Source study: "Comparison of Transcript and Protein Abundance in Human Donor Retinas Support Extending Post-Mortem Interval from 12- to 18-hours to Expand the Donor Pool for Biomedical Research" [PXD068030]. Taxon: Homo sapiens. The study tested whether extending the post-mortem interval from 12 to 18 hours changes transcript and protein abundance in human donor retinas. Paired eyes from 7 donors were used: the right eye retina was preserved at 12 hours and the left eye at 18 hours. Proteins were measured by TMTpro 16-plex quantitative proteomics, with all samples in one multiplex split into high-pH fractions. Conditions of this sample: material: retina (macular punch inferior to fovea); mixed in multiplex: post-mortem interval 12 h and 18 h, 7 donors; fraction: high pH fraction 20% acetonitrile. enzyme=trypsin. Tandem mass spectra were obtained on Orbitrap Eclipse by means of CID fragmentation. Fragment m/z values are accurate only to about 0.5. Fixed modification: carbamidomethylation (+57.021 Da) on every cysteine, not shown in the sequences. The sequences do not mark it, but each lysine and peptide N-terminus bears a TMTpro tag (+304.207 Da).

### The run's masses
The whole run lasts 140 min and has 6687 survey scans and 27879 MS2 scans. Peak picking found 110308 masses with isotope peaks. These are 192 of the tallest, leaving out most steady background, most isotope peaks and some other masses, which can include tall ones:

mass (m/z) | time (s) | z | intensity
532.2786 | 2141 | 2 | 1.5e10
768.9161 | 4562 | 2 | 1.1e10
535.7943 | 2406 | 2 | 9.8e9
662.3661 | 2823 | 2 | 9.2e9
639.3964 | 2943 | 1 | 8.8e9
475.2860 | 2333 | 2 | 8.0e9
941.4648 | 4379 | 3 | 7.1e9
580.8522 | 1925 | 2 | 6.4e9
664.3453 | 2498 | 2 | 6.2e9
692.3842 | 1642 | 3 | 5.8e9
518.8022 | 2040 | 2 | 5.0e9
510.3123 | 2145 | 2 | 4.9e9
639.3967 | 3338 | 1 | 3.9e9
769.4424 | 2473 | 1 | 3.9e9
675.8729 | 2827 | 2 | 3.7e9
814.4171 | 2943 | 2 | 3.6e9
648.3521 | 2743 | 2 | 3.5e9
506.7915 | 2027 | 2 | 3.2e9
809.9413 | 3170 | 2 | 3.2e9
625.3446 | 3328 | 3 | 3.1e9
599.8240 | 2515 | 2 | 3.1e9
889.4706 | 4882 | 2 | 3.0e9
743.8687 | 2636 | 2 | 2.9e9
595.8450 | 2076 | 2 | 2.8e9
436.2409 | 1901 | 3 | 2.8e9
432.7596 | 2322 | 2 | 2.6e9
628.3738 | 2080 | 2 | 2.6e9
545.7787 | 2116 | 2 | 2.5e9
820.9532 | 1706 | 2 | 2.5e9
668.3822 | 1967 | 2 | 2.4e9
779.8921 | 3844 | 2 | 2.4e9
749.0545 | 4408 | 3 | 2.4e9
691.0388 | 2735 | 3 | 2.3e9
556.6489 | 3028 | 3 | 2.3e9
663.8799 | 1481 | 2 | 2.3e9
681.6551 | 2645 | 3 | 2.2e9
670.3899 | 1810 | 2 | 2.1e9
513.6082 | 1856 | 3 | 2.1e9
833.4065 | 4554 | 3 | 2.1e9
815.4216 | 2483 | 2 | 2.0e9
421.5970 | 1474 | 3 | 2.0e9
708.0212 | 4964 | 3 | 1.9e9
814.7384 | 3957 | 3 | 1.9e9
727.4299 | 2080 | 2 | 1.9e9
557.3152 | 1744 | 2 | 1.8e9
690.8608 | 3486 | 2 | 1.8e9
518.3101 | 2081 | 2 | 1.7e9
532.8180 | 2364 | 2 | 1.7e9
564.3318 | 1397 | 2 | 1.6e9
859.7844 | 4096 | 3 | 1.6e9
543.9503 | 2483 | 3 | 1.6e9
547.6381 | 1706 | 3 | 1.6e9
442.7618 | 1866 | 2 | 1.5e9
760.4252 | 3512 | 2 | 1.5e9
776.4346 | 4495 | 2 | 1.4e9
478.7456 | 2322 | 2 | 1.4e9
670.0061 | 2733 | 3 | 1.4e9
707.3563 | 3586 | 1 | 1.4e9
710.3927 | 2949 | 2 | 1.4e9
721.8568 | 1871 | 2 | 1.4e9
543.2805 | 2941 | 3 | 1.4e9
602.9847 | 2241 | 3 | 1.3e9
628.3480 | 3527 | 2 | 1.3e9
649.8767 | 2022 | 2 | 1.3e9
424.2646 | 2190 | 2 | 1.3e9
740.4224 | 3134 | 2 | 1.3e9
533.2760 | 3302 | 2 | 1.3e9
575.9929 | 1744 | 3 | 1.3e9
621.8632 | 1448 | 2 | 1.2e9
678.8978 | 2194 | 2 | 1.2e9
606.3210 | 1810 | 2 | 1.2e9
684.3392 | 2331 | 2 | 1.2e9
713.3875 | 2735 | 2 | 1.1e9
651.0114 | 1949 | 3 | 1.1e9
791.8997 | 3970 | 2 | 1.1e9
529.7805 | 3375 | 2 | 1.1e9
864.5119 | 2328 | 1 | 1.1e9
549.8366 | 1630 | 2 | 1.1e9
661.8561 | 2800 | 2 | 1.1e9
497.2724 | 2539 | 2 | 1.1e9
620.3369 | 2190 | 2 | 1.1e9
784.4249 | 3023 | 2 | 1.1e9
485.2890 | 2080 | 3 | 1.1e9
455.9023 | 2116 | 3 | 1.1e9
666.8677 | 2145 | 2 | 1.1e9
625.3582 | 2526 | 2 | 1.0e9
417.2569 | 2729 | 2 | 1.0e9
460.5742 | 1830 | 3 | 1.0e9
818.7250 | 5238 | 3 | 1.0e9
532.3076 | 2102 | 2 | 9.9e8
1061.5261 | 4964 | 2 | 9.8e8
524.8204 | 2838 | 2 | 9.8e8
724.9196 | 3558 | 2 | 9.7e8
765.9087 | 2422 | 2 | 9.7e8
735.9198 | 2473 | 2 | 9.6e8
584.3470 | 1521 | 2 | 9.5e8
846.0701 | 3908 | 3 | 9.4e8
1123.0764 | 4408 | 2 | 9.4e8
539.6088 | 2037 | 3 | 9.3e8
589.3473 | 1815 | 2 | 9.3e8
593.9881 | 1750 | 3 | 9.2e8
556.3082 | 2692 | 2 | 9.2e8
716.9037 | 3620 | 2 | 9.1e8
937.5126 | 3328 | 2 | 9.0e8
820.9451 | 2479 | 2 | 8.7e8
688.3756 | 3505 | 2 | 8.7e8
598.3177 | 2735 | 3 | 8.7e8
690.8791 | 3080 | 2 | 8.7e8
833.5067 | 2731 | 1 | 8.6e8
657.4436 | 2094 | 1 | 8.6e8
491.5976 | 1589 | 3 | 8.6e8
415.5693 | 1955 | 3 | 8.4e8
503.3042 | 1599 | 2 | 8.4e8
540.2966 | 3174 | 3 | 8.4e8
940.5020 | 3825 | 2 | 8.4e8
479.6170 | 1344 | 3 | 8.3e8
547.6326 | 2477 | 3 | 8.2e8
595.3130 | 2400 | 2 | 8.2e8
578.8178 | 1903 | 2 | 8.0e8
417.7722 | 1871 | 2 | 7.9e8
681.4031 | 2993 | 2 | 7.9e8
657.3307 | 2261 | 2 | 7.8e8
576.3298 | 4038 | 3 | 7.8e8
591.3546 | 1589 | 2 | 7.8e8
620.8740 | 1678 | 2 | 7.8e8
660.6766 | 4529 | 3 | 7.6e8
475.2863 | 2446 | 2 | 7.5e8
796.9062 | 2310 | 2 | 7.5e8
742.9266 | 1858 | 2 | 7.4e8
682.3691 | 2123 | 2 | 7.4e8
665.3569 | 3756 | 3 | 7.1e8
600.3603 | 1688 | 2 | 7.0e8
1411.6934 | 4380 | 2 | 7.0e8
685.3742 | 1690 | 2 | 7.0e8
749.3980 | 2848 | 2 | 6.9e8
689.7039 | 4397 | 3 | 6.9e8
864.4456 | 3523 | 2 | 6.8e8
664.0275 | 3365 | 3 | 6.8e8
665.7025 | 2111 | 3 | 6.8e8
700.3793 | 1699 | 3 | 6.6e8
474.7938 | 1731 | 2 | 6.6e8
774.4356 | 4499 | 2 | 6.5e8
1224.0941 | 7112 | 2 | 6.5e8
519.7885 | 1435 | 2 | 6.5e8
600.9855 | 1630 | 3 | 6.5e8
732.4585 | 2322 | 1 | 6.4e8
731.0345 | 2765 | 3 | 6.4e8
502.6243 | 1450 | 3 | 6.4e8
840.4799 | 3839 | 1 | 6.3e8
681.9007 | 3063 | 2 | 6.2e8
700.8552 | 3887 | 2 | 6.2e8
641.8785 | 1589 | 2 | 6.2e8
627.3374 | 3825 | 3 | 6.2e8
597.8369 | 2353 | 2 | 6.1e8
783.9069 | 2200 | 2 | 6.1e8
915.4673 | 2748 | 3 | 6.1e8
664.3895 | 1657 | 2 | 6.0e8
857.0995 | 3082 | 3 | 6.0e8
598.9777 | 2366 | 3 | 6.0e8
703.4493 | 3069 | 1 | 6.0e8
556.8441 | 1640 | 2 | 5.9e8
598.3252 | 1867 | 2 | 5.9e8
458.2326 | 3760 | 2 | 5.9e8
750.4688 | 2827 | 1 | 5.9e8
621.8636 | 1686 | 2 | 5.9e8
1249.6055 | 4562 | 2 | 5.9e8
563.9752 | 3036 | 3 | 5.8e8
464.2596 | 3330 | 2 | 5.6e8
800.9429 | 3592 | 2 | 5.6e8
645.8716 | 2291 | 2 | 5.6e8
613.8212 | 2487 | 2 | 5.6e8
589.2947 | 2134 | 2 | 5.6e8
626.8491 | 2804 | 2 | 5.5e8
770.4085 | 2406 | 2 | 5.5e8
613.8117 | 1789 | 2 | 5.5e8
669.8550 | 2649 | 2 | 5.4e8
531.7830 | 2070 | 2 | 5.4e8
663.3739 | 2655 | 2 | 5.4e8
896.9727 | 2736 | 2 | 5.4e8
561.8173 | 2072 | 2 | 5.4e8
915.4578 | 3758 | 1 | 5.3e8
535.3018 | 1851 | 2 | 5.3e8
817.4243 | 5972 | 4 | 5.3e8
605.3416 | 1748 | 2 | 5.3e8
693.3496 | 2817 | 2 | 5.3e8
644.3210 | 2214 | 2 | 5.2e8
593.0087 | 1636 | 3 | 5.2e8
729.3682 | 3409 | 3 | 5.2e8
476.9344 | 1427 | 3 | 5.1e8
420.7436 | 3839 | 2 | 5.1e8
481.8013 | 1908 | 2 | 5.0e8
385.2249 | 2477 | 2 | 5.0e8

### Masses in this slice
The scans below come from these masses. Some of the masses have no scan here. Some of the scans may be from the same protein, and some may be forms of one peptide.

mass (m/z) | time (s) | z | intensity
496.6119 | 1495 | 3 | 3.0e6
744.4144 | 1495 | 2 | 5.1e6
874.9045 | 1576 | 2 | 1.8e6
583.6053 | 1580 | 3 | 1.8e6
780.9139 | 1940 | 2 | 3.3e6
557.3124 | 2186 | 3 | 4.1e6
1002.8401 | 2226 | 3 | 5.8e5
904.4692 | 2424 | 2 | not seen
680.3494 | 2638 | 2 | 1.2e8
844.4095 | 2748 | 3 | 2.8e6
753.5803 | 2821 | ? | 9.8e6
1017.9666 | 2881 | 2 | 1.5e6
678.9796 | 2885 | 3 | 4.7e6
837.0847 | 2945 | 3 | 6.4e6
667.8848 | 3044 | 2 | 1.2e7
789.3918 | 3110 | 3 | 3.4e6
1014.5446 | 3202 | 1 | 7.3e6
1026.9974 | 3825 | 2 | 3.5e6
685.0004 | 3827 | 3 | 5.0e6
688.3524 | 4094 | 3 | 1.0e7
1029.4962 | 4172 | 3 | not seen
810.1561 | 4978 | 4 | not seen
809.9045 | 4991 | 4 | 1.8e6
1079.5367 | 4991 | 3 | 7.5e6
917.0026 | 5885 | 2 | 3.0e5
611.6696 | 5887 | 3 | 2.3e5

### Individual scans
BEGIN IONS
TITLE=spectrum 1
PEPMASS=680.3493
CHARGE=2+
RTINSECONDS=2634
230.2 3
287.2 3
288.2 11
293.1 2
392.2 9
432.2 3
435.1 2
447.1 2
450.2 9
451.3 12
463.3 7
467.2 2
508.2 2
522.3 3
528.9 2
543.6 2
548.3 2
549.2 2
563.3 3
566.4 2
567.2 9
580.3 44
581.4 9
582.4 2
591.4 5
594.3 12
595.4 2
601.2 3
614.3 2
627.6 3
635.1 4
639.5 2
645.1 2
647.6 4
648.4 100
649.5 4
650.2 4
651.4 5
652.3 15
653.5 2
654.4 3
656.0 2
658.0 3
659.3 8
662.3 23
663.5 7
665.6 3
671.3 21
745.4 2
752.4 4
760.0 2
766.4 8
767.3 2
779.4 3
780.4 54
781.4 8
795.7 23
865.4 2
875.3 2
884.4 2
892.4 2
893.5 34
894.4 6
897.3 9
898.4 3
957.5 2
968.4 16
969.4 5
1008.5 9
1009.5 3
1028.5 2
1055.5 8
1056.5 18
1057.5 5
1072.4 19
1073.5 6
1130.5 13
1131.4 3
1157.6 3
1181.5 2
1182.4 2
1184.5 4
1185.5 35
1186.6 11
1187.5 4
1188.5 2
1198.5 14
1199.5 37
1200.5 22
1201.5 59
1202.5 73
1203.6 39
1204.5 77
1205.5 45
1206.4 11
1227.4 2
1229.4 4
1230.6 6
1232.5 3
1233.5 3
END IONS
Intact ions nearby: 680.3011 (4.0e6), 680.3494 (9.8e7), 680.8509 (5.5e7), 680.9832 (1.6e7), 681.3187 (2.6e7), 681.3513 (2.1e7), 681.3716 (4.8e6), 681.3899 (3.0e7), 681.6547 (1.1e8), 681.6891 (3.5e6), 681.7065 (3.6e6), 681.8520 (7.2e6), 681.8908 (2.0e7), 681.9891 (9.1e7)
Leading candidate: SAMGELYER (99%)
Source protein: Neurofilament heavy polypeptide (NEFH, P12036)
Annotated peaks:
ion	m/z
b1	392.2
y3-NH3	450.2
b2	463.3
y3	467.2
y4-NH3	563.3
y4	580.3
y4 13C	581.4
b3	594.3
b3 13C	595.4
b4	651.4
parent-H2O 2+	671.3
y6	766.4
y6 13C	767.3
b5	780.4
b5 13C	781.4
b6	893.5
b6 13C	894.4
y7	897.3
y7 13C	898.4
y8	968.4
y8 13C	969.4
a7	1028.5
b7	1056.5
b7 13C	1057.5
a8	1157.6
b8	1185.5
b8 13C	1186.6

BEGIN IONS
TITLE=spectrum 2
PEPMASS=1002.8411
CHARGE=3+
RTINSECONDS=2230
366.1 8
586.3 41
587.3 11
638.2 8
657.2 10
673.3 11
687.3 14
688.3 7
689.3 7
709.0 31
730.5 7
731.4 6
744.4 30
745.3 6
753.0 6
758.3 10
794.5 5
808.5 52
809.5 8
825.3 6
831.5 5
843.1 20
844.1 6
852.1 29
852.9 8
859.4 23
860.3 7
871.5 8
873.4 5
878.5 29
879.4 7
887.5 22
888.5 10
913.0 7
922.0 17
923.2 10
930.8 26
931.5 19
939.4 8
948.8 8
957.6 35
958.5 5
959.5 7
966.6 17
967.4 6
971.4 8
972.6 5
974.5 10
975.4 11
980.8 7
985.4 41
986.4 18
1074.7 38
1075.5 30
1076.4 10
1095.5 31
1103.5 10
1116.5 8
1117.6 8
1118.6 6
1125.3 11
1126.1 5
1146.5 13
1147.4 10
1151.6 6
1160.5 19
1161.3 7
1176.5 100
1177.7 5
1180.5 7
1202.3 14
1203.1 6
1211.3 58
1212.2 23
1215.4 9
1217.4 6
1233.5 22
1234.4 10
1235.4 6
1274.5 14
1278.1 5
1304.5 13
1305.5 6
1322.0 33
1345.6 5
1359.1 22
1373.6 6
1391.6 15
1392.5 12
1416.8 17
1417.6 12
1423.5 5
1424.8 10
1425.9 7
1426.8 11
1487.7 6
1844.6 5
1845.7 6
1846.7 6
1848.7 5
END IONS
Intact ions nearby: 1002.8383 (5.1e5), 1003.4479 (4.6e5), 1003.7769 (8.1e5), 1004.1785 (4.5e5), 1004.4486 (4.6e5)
Leading candidate: LRAPEQSSTAAAQSASATDTATPGAADR (99%)
Source protein: Isoform 3 of CaM kinase-like vesicle-associated protein (CAMKV, Q8NCB2-3)
Annotated peaks:
ion	m/z
y6	586.3
b9 2+	638.2
b10 2+	673.3
y7	687.3
y7 13C	688.3
b11 2+	709.0
b12 2+	744.4
y8	758.3
b13 2+	808.5
y18 2+	831.5
b14-H2O 2+	843.1
b14 2+	852.1
y9	859.4
y9 13C	860.3
b5	871.5
b15-H2O 2+	878.5
b15 2+	887.5
b16-H2O 2+	922.0
b16 2+	930.8
b17-H2O 2+	957.6
b17 2+	966.6
y10	974.5
b19 2+	1074.7
b20-NH3 2+ or b20-H2O 2+	1116.5
b20 2+	1125.3
y12	1146.5
y12 13C	1147.4
b21-H2O 2+	1151.6
b21 2+	1160.5
b22-H2O 2+	1202.3
b22 2+	1211.3
y13	1233.5
y13 13C	1234.4
b9	1274.5
y14	1304.5
y14 13C	1305.5
b10	1345.6
b26 2+	1359.1
y15-H2O	1373.6
y15	1391.6
y15 13C	1392.5
b11 or b27 2+	1416.8
b12	1487.7

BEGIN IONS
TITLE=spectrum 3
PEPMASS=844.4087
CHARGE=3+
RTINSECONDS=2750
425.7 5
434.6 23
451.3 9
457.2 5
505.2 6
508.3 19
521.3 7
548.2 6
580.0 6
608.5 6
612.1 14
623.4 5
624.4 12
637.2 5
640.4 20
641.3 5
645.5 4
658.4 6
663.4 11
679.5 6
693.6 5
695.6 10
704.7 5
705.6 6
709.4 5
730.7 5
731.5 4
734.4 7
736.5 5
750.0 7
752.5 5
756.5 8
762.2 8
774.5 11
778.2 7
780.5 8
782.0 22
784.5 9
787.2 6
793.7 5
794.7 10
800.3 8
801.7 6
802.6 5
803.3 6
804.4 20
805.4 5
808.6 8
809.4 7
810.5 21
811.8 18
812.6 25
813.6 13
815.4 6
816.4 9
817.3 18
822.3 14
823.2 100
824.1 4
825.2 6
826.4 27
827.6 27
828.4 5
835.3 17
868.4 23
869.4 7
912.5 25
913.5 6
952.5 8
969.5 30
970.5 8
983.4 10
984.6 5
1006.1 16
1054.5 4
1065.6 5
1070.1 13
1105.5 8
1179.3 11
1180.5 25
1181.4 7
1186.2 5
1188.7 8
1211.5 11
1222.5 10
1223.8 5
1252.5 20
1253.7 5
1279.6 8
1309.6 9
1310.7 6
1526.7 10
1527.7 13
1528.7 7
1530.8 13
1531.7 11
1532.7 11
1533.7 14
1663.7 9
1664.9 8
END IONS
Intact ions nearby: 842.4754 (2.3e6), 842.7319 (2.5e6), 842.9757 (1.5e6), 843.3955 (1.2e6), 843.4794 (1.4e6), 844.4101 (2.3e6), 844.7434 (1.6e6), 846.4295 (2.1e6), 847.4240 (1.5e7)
Leading candidate: GYVCGAGPGEGPAADPLHQAM[+15.9949]R (99%)
Source protein: Isoform 3 of Bcl-2-like protein 2 (BCL2L2, Q92843-2) (or a close relative)
Annotated peaks:
ion	m/z
y4	521.3
y11 2+	612.1
b3	624.4
y12 2+ or y5-H2O	640.4
y5	658.4
y15 2+	782.0
b4	784.5
y16 2+	810.5
b15-H2O 2+ or b5-H2O	823.2
y7	868.4
y7 13C	869.4
b6	912.5
b6 13C	913.5
b7	969.5
b7 13C	970.5
y8	983.4
y8 13C	984.6
b18 2+	1006.1
y9	1054.5
b19 2+	1070.1
b21 2+	1179.3
y11	1222.5
b10	1252.5
b10 13C	1253.7
y12	1279.6
b11	1309.6
b11 13C	1310.7
b14-H2O	1530.8
b14-H2O 13C	1531.7
b15	1663.7
b15 13C	1664.9

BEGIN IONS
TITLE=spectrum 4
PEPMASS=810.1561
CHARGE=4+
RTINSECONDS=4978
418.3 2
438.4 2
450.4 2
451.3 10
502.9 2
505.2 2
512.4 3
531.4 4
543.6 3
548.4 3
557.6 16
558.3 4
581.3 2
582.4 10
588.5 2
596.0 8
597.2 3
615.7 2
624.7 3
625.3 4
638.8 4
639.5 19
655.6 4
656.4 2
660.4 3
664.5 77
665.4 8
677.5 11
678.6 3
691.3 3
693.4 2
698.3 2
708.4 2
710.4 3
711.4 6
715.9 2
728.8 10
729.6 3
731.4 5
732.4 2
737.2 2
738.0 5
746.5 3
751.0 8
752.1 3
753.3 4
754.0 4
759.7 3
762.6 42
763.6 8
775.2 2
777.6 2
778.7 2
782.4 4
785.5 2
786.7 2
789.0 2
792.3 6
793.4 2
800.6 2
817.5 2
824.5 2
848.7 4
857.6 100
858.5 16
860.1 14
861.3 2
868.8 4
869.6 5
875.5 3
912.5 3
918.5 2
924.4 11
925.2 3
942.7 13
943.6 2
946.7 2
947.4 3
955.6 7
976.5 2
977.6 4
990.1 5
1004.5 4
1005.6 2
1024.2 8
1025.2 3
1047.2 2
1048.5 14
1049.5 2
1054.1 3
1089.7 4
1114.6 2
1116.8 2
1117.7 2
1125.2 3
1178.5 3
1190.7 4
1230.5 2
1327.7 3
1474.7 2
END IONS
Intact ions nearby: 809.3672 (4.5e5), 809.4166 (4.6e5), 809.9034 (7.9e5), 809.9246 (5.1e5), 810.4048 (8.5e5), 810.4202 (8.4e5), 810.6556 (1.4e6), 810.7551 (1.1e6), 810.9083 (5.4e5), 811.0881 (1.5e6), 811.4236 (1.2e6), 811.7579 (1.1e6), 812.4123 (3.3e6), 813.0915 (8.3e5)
Leading candidate: LLSQEEGEYFNVPVPPEGSEANEELR isolated at M+1 (99%)
Source protein: Protein kinase C beta type (PRKCB, P05771)
Annotated peaks:
ion	m/z
b2	531.4
b8 2+	596.0
y5	660.4
y12 2+	664.5
b9 2+	677.5
y6	731.4
y6 13C	732.4
b4	746.5
b10 2+	751.0
y14 2+	762.6
b12 2+ or b5-H2O	857.6
y16-H2O 2+ or y7	860.1
b5	875.5
y17 2+	942.7
y8	947.4
y18 2+	1024.2
b8	1190.7
y12	1327.7

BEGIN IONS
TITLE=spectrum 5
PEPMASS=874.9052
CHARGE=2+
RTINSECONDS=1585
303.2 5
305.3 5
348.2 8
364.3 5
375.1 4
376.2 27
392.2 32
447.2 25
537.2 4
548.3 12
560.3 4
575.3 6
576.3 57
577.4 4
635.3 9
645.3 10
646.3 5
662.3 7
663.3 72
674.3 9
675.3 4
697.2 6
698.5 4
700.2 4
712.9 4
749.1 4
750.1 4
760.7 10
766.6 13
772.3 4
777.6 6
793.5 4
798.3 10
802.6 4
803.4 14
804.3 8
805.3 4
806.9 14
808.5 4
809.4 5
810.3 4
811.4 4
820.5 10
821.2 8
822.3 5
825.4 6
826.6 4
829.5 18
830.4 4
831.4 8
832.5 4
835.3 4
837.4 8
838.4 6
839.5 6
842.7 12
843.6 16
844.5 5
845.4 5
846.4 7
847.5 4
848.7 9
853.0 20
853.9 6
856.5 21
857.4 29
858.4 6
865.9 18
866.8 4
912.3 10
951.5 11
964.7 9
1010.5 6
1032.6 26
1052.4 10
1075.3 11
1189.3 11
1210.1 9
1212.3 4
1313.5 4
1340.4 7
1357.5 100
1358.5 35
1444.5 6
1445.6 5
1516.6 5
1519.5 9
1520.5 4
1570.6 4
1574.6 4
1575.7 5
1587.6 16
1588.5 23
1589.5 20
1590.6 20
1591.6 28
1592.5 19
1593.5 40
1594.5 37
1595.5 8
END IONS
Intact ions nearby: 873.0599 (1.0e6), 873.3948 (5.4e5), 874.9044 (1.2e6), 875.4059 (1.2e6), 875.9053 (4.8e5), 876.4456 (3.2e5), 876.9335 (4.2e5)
Leading candidate: SPANYNTCTTCR (99%)
Source protein: Protein bassoon (BSN, Q9UPA5)
Annotated peaks:
ion	m/z
a1	364.3
b1	392.2
y4	537.2
b3	560.3
b4	674.3
b4 13C	675.3
y5	697.2
y6	798.3
a5	809.4
b5-NH3	820.5
b5	837.4
parent-H2O 2+	865.9
y7	912.3
b6	951.5
b7	1052.4
y8	1075.3
y9	1189.3
b9	1313.5
y11	1357.5
y11 13C	1358.5
b11	1574.6
b11 13C	1575.7

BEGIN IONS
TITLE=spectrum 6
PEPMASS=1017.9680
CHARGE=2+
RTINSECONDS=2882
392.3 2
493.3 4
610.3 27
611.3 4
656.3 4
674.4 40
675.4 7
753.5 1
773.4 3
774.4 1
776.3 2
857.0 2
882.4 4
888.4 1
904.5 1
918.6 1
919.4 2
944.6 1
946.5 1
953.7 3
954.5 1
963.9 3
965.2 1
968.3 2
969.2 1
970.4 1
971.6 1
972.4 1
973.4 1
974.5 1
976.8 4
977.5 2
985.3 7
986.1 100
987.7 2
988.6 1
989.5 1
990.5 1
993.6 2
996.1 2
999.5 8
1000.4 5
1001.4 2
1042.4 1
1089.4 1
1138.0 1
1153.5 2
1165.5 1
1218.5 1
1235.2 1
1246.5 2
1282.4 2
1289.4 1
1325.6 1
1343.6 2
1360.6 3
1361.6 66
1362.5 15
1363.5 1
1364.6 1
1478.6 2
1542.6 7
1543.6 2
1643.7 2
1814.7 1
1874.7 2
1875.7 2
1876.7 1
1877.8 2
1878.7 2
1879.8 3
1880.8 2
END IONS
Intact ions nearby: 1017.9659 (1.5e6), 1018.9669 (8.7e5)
Leading candidate: STPYECGFDPM[+15.9949]SPAR (99%)
Source protein: NADH-ubiquinone oxidoreductase chain 3 (MT-ND3, P03897)
Annotated peaks:
ion	m/z
b2	493.3
y6-H2O	656.3
y6	674.4
y6 13C	675.4
b5	882.4
y8-NH3	919.4
b8	1246.5
b9-H2O	1343.6
b9	1361.6
b9 13C	1362.5
y13	1542.6
y13 13C	1543.6

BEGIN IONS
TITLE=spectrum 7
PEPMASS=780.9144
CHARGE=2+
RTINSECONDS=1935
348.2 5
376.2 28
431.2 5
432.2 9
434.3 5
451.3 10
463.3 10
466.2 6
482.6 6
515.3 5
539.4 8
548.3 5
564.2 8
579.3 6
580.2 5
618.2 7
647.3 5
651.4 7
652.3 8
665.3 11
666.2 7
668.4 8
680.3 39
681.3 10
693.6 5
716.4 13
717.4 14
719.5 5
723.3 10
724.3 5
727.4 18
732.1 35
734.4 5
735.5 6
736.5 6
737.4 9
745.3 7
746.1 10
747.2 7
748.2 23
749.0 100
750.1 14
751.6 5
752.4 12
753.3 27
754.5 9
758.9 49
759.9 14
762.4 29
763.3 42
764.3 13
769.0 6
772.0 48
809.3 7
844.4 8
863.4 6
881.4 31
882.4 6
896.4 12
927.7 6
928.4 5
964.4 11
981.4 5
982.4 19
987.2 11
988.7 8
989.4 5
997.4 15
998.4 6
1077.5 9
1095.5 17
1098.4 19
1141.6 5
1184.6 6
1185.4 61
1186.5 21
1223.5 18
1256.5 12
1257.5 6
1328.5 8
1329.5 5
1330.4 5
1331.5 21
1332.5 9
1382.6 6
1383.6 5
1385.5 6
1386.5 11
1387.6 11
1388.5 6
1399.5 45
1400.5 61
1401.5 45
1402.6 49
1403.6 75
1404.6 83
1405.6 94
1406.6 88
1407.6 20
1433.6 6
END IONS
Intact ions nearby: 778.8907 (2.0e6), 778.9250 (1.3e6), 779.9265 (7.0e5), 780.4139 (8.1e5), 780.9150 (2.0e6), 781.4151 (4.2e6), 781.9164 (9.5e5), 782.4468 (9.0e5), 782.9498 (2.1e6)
Leading candidate: ASTTSETIQYR (99%)
Source protein: Corticotropin-releasing factor receptor 1 (CRHR1, P34998) (or a close relative)
Annotated peaks:
ion	m/z
a1	348.2
b1	376.2
b2	463.3
y3	466.2
b3	564.2
y4	579.3
b4-H2O	647.3
b4	665.3
y5	680.3
y5 13C	681.3
b5-H2O	734.4
b5	752.4
parent-H2O 2+	772.0
y6	809.3
b6-H2O	863.4
b6	881.4
b6 13C	882.4
y7	896.4
b7-H2O	964.4
b7	982.4
y8	997.4
y8 13C	998.4
b8-H2O	1077.5
b8	1095.5
y9	1098.4
y10	1185.4
y10 13C	1186.5
b9	1223.5
b10	1386.5
b10 13C	1387.6

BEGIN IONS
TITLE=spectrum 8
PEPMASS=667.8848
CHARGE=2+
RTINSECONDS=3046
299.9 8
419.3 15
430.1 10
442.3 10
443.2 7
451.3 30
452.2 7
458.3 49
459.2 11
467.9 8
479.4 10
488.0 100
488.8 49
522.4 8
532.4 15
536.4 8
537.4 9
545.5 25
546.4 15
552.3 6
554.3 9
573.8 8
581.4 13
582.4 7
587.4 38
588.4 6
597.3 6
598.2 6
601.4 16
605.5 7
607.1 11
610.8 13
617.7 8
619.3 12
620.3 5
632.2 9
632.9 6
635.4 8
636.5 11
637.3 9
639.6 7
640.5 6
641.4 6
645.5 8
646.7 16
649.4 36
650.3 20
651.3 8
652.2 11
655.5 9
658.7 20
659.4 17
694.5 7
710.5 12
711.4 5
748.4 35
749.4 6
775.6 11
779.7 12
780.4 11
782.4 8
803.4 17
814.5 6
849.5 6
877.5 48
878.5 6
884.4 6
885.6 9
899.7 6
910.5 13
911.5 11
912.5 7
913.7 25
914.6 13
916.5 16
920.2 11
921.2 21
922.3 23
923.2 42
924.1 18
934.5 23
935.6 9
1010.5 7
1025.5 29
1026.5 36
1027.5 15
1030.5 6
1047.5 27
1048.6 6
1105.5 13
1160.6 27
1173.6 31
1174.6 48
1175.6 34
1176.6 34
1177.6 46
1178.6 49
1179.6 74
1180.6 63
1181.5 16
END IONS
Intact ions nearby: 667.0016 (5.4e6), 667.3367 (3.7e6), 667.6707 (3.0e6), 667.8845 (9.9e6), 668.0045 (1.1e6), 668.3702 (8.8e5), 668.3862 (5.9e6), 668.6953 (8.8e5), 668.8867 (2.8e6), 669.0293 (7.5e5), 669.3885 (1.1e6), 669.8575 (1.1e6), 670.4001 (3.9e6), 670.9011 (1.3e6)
Leading candidate: NLSEEGLLR (99%)
Source protein: General transcription factor 3C polypeptide 1 (GTF3C1, Q12789)
Annotated peaks:
ion	m/z
b1	419.3
y4	458.3
y4 13C	459.2
b2	532.4
y5	587.4
y5 13C	588.4
b3-H2O	601.4
b3	619.3
b3 13C	620.3
parent-H2O 2+	658.7
b4	748.4
b4 13C	749.4
y7	803.4
a5	849.5
b5	877.5
b5 13C	878.5
y8 or b6-H2O	916.5
b6	934.5
b6 13C	935.6
b7-NH3	1030.5
b7	1047.5
b7 13C	1048.6
b8	1160.6

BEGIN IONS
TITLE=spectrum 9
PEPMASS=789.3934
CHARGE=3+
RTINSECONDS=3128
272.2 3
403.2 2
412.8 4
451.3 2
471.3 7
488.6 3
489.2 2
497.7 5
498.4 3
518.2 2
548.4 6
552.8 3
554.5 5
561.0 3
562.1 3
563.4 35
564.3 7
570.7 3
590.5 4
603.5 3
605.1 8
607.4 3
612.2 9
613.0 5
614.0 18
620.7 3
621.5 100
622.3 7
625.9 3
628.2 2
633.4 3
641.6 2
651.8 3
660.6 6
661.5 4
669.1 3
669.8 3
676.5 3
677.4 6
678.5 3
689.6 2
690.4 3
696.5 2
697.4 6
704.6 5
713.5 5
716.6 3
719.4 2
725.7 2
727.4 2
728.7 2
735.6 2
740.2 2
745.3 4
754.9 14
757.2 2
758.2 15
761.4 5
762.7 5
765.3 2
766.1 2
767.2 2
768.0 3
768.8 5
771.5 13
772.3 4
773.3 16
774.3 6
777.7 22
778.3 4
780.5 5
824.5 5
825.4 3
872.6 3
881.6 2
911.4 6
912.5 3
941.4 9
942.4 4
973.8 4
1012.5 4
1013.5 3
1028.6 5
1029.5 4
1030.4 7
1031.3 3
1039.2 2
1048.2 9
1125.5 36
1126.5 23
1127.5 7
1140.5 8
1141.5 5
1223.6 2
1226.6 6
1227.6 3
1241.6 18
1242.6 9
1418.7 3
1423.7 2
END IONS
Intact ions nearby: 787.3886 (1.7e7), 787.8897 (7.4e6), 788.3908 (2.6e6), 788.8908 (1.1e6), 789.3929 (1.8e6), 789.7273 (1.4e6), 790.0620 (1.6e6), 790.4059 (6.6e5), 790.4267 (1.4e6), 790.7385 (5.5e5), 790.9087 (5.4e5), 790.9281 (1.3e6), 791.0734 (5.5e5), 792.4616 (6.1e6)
Leading candidate: ATAEFSTQTPSPAPASDMPR (99%)
Source protein: Protein bassoon (BSN, Q9UPA5)
Annotated peaks:
ion	m/z
y2	272.2
y3	403.2
y4	518.2
b3	548.4
y11 2+	563.4
y5 or y12-H2O 2+	605.1
y12 2+	614.0
b9 2+	621.5
b4	677.4
b4 13C	678.5
y7	773.3
y7 13C	774.3
b5	824.5
b5 13C	825.4
b6	911.4
b6 13C	912.5
y9	941.4
y9 13C	942.4
b7	1012.5
b7 13C	1013.5
b18 2+	1048.2
y11	1125.5
y11 13C	1126.5
b8	1140.5
b8 13C	1141.5
b9-H2O	1223.6
y12	1226.6
y12 13C	1227.6
b9	1241.6
b9 13C	1242.6

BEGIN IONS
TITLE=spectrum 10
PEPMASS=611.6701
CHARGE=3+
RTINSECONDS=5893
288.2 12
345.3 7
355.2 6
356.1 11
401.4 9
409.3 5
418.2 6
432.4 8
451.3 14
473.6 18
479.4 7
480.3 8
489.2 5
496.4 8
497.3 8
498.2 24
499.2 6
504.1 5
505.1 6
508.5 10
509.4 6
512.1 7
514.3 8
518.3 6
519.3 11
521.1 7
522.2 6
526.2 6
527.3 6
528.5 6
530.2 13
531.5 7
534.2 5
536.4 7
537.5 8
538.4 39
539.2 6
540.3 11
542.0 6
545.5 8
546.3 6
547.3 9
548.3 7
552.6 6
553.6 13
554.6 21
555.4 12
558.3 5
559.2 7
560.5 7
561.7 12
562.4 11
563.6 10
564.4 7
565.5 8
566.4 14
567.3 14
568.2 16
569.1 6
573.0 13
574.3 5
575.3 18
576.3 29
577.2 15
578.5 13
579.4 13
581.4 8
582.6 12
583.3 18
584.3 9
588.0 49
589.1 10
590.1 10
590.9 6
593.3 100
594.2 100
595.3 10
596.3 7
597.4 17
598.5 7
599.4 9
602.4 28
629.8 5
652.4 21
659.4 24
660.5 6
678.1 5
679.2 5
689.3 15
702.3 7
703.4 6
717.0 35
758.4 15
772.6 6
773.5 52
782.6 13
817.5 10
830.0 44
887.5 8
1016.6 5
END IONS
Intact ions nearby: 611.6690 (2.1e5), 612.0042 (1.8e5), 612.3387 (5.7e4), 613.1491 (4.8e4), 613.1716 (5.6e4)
Leading candidate: AEALQEEVEELLR (90%)
Source protein: Helicase POLQ-like (HELQ, Q8TDG4)
Annotated peaks:
ion	m/z
y2	288.2
y3	401.4
y4	530.2
b7 2+	538.4
b3-H2O	558.3
y9 2+	573.0
b3	576.3
b8 2+	588.0
b9 2+	652.4
y5	659.4
y5 13C	660.5
b4	689.3
b10 2+	717.0
y6	758.4
b11 2+	773.5
b5	817.5
b12 2+	830.0
y7	887.5
y8	1016.6

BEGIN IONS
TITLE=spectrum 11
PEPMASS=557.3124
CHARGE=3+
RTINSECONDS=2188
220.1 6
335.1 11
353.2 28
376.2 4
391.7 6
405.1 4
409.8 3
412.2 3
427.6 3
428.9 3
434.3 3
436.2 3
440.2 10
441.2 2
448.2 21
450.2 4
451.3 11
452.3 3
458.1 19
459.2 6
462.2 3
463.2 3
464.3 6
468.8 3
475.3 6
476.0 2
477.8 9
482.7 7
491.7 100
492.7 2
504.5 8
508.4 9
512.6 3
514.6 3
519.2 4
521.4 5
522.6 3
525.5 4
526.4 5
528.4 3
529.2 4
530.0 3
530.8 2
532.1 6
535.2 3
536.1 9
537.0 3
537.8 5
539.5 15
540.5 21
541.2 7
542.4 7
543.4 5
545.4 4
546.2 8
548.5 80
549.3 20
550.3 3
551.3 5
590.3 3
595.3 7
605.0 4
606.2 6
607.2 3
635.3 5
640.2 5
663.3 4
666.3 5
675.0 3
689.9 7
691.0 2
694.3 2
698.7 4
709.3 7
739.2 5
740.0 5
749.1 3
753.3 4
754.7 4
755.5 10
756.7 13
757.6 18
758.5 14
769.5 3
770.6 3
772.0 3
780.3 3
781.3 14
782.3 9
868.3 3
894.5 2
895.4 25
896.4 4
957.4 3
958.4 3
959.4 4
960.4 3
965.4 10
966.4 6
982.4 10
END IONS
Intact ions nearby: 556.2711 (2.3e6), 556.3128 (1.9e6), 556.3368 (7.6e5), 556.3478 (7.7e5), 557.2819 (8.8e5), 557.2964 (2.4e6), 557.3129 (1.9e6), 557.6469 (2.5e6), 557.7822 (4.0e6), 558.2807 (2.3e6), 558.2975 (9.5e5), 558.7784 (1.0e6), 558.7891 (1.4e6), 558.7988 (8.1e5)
Leading candidate: REDLVYQSTVR (90%)
Source protein: Immunoglobulin superfamily member 21 (IGSF21, Q96ID5)
Annotated peaks:
ion	m/z
b3 2+	353.2
y4	462.2
y6	753.3
y8	965.4
y8 13C	966.4

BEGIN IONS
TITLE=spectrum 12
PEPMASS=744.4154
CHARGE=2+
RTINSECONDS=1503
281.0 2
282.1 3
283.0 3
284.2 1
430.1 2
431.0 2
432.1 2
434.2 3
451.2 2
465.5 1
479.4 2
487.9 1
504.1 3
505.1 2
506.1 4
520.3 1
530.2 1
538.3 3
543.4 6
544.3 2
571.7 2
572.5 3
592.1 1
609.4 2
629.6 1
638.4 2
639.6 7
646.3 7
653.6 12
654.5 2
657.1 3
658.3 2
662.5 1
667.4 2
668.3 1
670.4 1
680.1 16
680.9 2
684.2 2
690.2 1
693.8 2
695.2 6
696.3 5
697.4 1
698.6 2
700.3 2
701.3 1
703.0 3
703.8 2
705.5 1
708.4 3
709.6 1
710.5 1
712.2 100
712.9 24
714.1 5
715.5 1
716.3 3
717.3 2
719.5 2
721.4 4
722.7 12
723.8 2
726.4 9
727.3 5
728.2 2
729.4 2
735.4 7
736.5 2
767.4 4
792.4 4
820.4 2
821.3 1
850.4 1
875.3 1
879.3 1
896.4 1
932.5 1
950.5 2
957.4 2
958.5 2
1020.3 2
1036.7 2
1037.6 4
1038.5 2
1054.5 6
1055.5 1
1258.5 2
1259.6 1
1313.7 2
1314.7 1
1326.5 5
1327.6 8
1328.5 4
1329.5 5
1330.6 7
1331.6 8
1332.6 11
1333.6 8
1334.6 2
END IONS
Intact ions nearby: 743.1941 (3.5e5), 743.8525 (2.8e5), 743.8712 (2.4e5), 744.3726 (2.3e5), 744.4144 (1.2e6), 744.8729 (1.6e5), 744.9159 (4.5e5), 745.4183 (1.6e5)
Leading candidate: EGTEASASK (90%)
Source protein: Signal peptide peptidase (HM13, Q8TCT9)
Annotated peaks:
ion	m/z
y1	451.2
y2	538.3
y3	609.4
b4	721.4
y5	767.4
b5	792.4
b7	950.5
y8	1054.5
y8 13C	1055.5

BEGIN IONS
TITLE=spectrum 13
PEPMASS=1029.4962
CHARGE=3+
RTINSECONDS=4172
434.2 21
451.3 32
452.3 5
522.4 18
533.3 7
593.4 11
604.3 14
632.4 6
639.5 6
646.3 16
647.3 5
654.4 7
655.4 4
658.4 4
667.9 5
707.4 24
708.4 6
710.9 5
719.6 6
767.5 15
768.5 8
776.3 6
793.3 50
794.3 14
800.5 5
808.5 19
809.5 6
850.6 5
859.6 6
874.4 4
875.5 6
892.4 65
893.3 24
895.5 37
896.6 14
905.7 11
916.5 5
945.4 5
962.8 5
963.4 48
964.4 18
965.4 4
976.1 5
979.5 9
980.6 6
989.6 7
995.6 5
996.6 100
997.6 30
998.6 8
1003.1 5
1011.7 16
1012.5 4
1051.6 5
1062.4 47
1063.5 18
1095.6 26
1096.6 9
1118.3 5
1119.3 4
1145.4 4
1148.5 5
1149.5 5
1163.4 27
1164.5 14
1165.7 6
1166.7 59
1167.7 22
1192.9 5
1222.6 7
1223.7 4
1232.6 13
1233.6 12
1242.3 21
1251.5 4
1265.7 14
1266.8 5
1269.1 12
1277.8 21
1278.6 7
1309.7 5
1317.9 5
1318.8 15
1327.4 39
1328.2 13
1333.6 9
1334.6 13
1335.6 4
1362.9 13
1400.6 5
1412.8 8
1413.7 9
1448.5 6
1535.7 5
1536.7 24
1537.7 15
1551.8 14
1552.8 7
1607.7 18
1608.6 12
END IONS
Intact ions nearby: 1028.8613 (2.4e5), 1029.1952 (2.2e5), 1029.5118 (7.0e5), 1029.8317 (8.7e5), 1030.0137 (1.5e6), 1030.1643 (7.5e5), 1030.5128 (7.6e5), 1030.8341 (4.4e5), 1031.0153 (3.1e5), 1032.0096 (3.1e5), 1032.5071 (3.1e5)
Leading candidate: GAGAASSTDSLDTLSNGPEGCMVAVATSR (90%)
Source protein: Neurofilament heavy polypeptide (NEFH, P12036)
Annotated peaks:
ion	m/z
y4	434.2
y5	533.3
y6	604.3
b5	632.4
y13 2+	667.9
b14-H2O 2+	767.5
y17 2+	875.5
b17 2+	905.7
y19 2+	989.6
y10	1051.6
y11-NH3	1163.4
y11-NH3 13C	1164.5
b11	1222.6
b11 13C	1223.7
b23 2+	1242.3
b24 2+ or y12	1277.8
b25 2+	1327.4
y13	1334.6
y13 13C	1335.6
b26 2+	1362.9
y14	1448.5
y15	1535.7
b14	1551.8
b14 13C	1552.8

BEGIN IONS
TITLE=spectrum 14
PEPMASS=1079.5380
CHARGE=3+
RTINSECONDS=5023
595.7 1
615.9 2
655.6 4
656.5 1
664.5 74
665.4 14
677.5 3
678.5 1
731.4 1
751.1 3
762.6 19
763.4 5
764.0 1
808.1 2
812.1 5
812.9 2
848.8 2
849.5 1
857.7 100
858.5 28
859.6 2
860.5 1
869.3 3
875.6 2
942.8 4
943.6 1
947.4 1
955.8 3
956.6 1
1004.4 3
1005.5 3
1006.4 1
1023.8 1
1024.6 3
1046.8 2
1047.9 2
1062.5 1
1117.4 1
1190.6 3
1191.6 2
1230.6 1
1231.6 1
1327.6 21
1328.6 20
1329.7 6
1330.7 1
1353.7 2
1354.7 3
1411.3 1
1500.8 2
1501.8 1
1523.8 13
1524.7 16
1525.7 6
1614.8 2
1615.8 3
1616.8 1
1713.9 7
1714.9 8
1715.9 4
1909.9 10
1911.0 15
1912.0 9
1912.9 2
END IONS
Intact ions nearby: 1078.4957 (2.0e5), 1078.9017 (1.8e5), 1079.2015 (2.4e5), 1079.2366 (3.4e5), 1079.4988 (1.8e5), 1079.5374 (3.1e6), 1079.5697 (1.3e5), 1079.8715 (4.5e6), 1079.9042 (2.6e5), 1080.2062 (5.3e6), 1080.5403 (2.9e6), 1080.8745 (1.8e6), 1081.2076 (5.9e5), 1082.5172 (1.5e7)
Leading candidate: LLSQEEGEYFNVPVPPEGSEANEELR (90%)
Source protein: Protein kinase C beta type (PRKCB, P05771)
Annotated peaks:
ion	m/z
y11 2+	615.9
y12 2+	664.5
y14 2+	762.6
b11 2+	808.1
y15 2+	812.1
b12 2+	857.7
y16 2+	869.3
y17 2+	942.8
b14 2+	955.8
b8	1190.6
b8 13C	1191.6
y12	1327.6
y12 13C	1328.6
b10	1500.8
b10 13C	1501.8
y14	1523.8
y14 13C	1524.7
b11	1614.8
b12	1713.9
b12 13C	1714.9
b14	1909.9

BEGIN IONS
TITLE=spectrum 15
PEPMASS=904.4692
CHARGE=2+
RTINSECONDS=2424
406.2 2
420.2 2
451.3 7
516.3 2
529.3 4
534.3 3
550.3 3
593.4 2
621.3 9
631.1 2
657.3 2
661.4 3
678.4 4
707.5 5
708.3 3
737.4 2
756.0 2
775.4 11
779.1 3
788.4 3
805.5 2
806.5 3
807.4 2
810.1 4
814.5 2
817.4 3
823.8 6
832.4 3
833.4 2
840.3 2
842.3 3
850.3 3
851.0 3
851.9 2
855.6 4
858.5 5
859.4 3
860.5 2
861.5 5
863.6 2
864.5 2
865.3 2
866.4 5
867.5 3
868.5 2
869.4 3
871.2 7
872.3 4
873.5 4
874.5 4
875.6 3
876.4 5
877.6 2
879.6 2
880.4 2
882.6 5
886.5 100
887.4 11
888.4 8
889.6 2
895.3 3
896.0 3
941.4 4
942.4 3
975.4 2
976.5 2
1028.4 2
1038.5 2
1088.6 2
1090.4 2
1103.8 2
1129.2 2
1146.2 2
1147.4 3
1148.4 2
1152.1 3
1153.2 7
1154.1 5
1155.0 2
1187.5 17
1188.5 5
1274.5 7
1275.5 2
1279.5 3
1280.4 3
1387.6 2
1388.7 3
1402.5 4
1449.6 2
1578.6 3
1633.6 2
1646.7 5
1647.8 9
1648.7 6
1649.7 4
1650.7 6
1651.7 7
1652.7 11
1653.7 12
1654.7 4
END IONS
Leading candidate: TQSPGGCSAEAVLAR (90%)
Source protein: Protein HEXIM2 (HEXIM2, Q96MH2)
Annotated peaks:
ion	m/z
b1	406.2
y5	529.3
b2	534.3
b3	621.3
b5	775.4
b6	832.4
b7-NH3	975.4
y12	1187.5
y12 13C	1188.5
y13	1274.5
y13 13C	1275.5
b10	1279.5
b10 13C	1280.4
y14	1402.5
b12	1449.6
b14	1633.6

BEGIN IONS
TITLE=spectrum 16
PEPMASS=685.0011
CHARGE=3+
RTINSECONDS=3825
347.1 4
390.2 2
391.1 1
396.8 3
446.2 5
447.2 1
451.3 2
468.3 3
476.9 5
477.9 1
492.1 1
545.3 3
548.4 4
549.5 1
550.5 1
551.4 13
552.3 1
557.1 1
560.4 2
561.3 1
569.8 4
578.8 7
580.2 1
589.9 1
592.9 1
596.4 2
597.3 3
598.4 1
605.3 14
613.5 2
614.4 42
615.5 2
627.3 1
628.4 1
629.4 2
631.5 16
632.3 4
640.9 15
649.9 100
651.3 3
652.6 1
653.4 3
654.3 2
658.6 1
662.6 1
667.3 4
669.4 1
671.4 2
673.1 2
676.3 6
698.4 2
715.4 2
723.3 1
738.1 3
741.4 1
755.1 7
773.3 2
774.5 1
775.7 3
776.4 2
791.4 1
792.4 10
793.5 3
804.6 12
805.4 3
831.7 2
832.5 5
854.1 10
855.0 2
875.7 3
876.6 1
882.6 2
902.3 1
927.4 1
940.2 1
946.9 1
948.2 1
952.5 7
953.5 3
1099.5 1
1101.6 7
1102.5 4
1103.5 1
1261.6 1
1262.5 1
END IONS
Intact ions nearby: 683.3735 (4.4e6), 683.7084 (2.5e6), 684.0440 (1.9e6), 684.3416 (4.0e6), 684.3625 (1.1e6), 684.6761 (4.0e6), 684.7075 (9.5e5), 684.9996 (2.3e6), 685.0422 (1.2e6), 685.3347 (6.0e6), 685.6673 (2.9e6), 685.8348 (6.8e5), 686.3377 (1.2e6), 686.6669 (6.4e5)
Leading candidate: AGDMICPECGLVVGDR (99%)
Source protein: Transcription initiation factor IIB (GTF2B, Q00403)
Annotated peaks:
ion	m/z
y3	347.1
y4	446.2
y4 13C	447.2
y5	545.3
b3	548.4
b3 13C	549.5
y10 2+	551.4
y11 2+	631.5
a4	651.3
b11 2+	755.1
b5	792.4
b5 13C	793.5
b12 2+	804.6
b13 2+	854.1
b6	952.5
b6 13C	953.5
y10	1101.6
y10 13C	1102.5

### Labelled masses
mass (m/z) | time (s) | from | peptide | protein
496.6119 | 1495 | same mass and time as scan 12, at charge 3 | EGTEASASK | HM13
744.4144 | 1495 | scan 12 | EGTEASASK | HM13
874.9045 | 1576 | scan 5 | SPANYNTCTTCR | BSN
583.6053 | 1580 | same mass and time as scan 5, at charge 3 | SPANYNTCTTCR | BSN
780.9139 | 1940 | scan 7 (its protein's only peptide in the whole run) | ASTTSETIQYR | CRHR1 (or a close relative) (rests on one peptide)
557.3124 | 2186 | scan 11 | REDLVYQSTVR | IGSF21
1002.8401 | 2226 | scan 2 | LRAPEQSSTAAAQSASATDTATPGAADR | CAMKV
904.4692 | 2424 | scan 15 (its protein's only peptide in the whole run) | TQSPGGCSAEAVLAR | HEXIM2 (rests on one peptide)
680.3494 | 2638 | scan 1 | SAMGELYER | NEFH
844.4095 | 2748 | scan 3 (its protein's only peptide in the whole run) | GYVCGAGPGEGPAADPLHQAM[+15.9949]R | BCL2L2 (or a close relative) (rests on one peptide)
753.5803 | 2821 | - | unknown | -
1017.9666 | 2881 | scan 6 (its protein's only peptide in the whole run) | STPYECGFDPM[+15.9949]SPAR | MT-ND3 (rests on one peptide)
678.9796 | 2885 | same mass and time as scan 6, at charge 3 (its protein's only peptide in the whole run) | STPYECGFDPM[+15.9949]SPAR | MT-ND3 (rests on one peptide)
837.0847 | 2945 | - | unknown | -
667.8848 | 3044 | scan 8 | NLSEEGLLR | GTF3C1
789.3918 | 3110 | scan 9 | ATAEFSTQTPSPAPASDMPR | BSN
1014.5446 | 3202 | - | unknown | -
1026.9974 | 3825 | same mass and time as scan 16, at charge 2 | AGDMICPECGLVVGDR | GTF2B
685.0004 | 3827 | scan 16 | AGDMICPECGLVVGDR | GTF2B
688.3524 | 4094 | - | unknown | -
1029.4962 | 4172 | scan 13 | GAGAASSTDSLDTLSNGPEGCMVAVATSR | NEFH
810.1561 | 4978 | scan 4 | LLSQEEGEYFNVPVPPEGSEANEELR isolated at M+1 | PRKCB
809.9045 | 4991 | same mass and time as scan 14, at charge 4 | LLSQEEGEYFNVPVPPEGSEANEELR | PRKCB
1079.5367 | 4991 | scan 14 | LLSQEEGEYFNVPVPPEGSEANEELR | PRKCB
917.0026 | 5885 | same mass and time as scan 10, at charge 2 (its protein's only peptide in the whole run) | AEALQEEVEELLR | HELQ (rests on one peptide)
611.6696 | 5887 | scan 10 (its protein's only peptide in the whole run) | AEALQEEVEELLR | HELQ (rests on one peptide)

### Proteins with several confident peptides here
- Scans 1 and 13: 2 peptides of Neurofilament heavy polypeptide (NEFH, P12036). These scans cover residues 67-95 and 140-148 of its 1020 residues.
- Scans 5 and 9: 2 peptides of Protein bassoon (BSN, Q9UPA5). These scans cover residues 478-489 and 1500-1519 of its 3926 residues.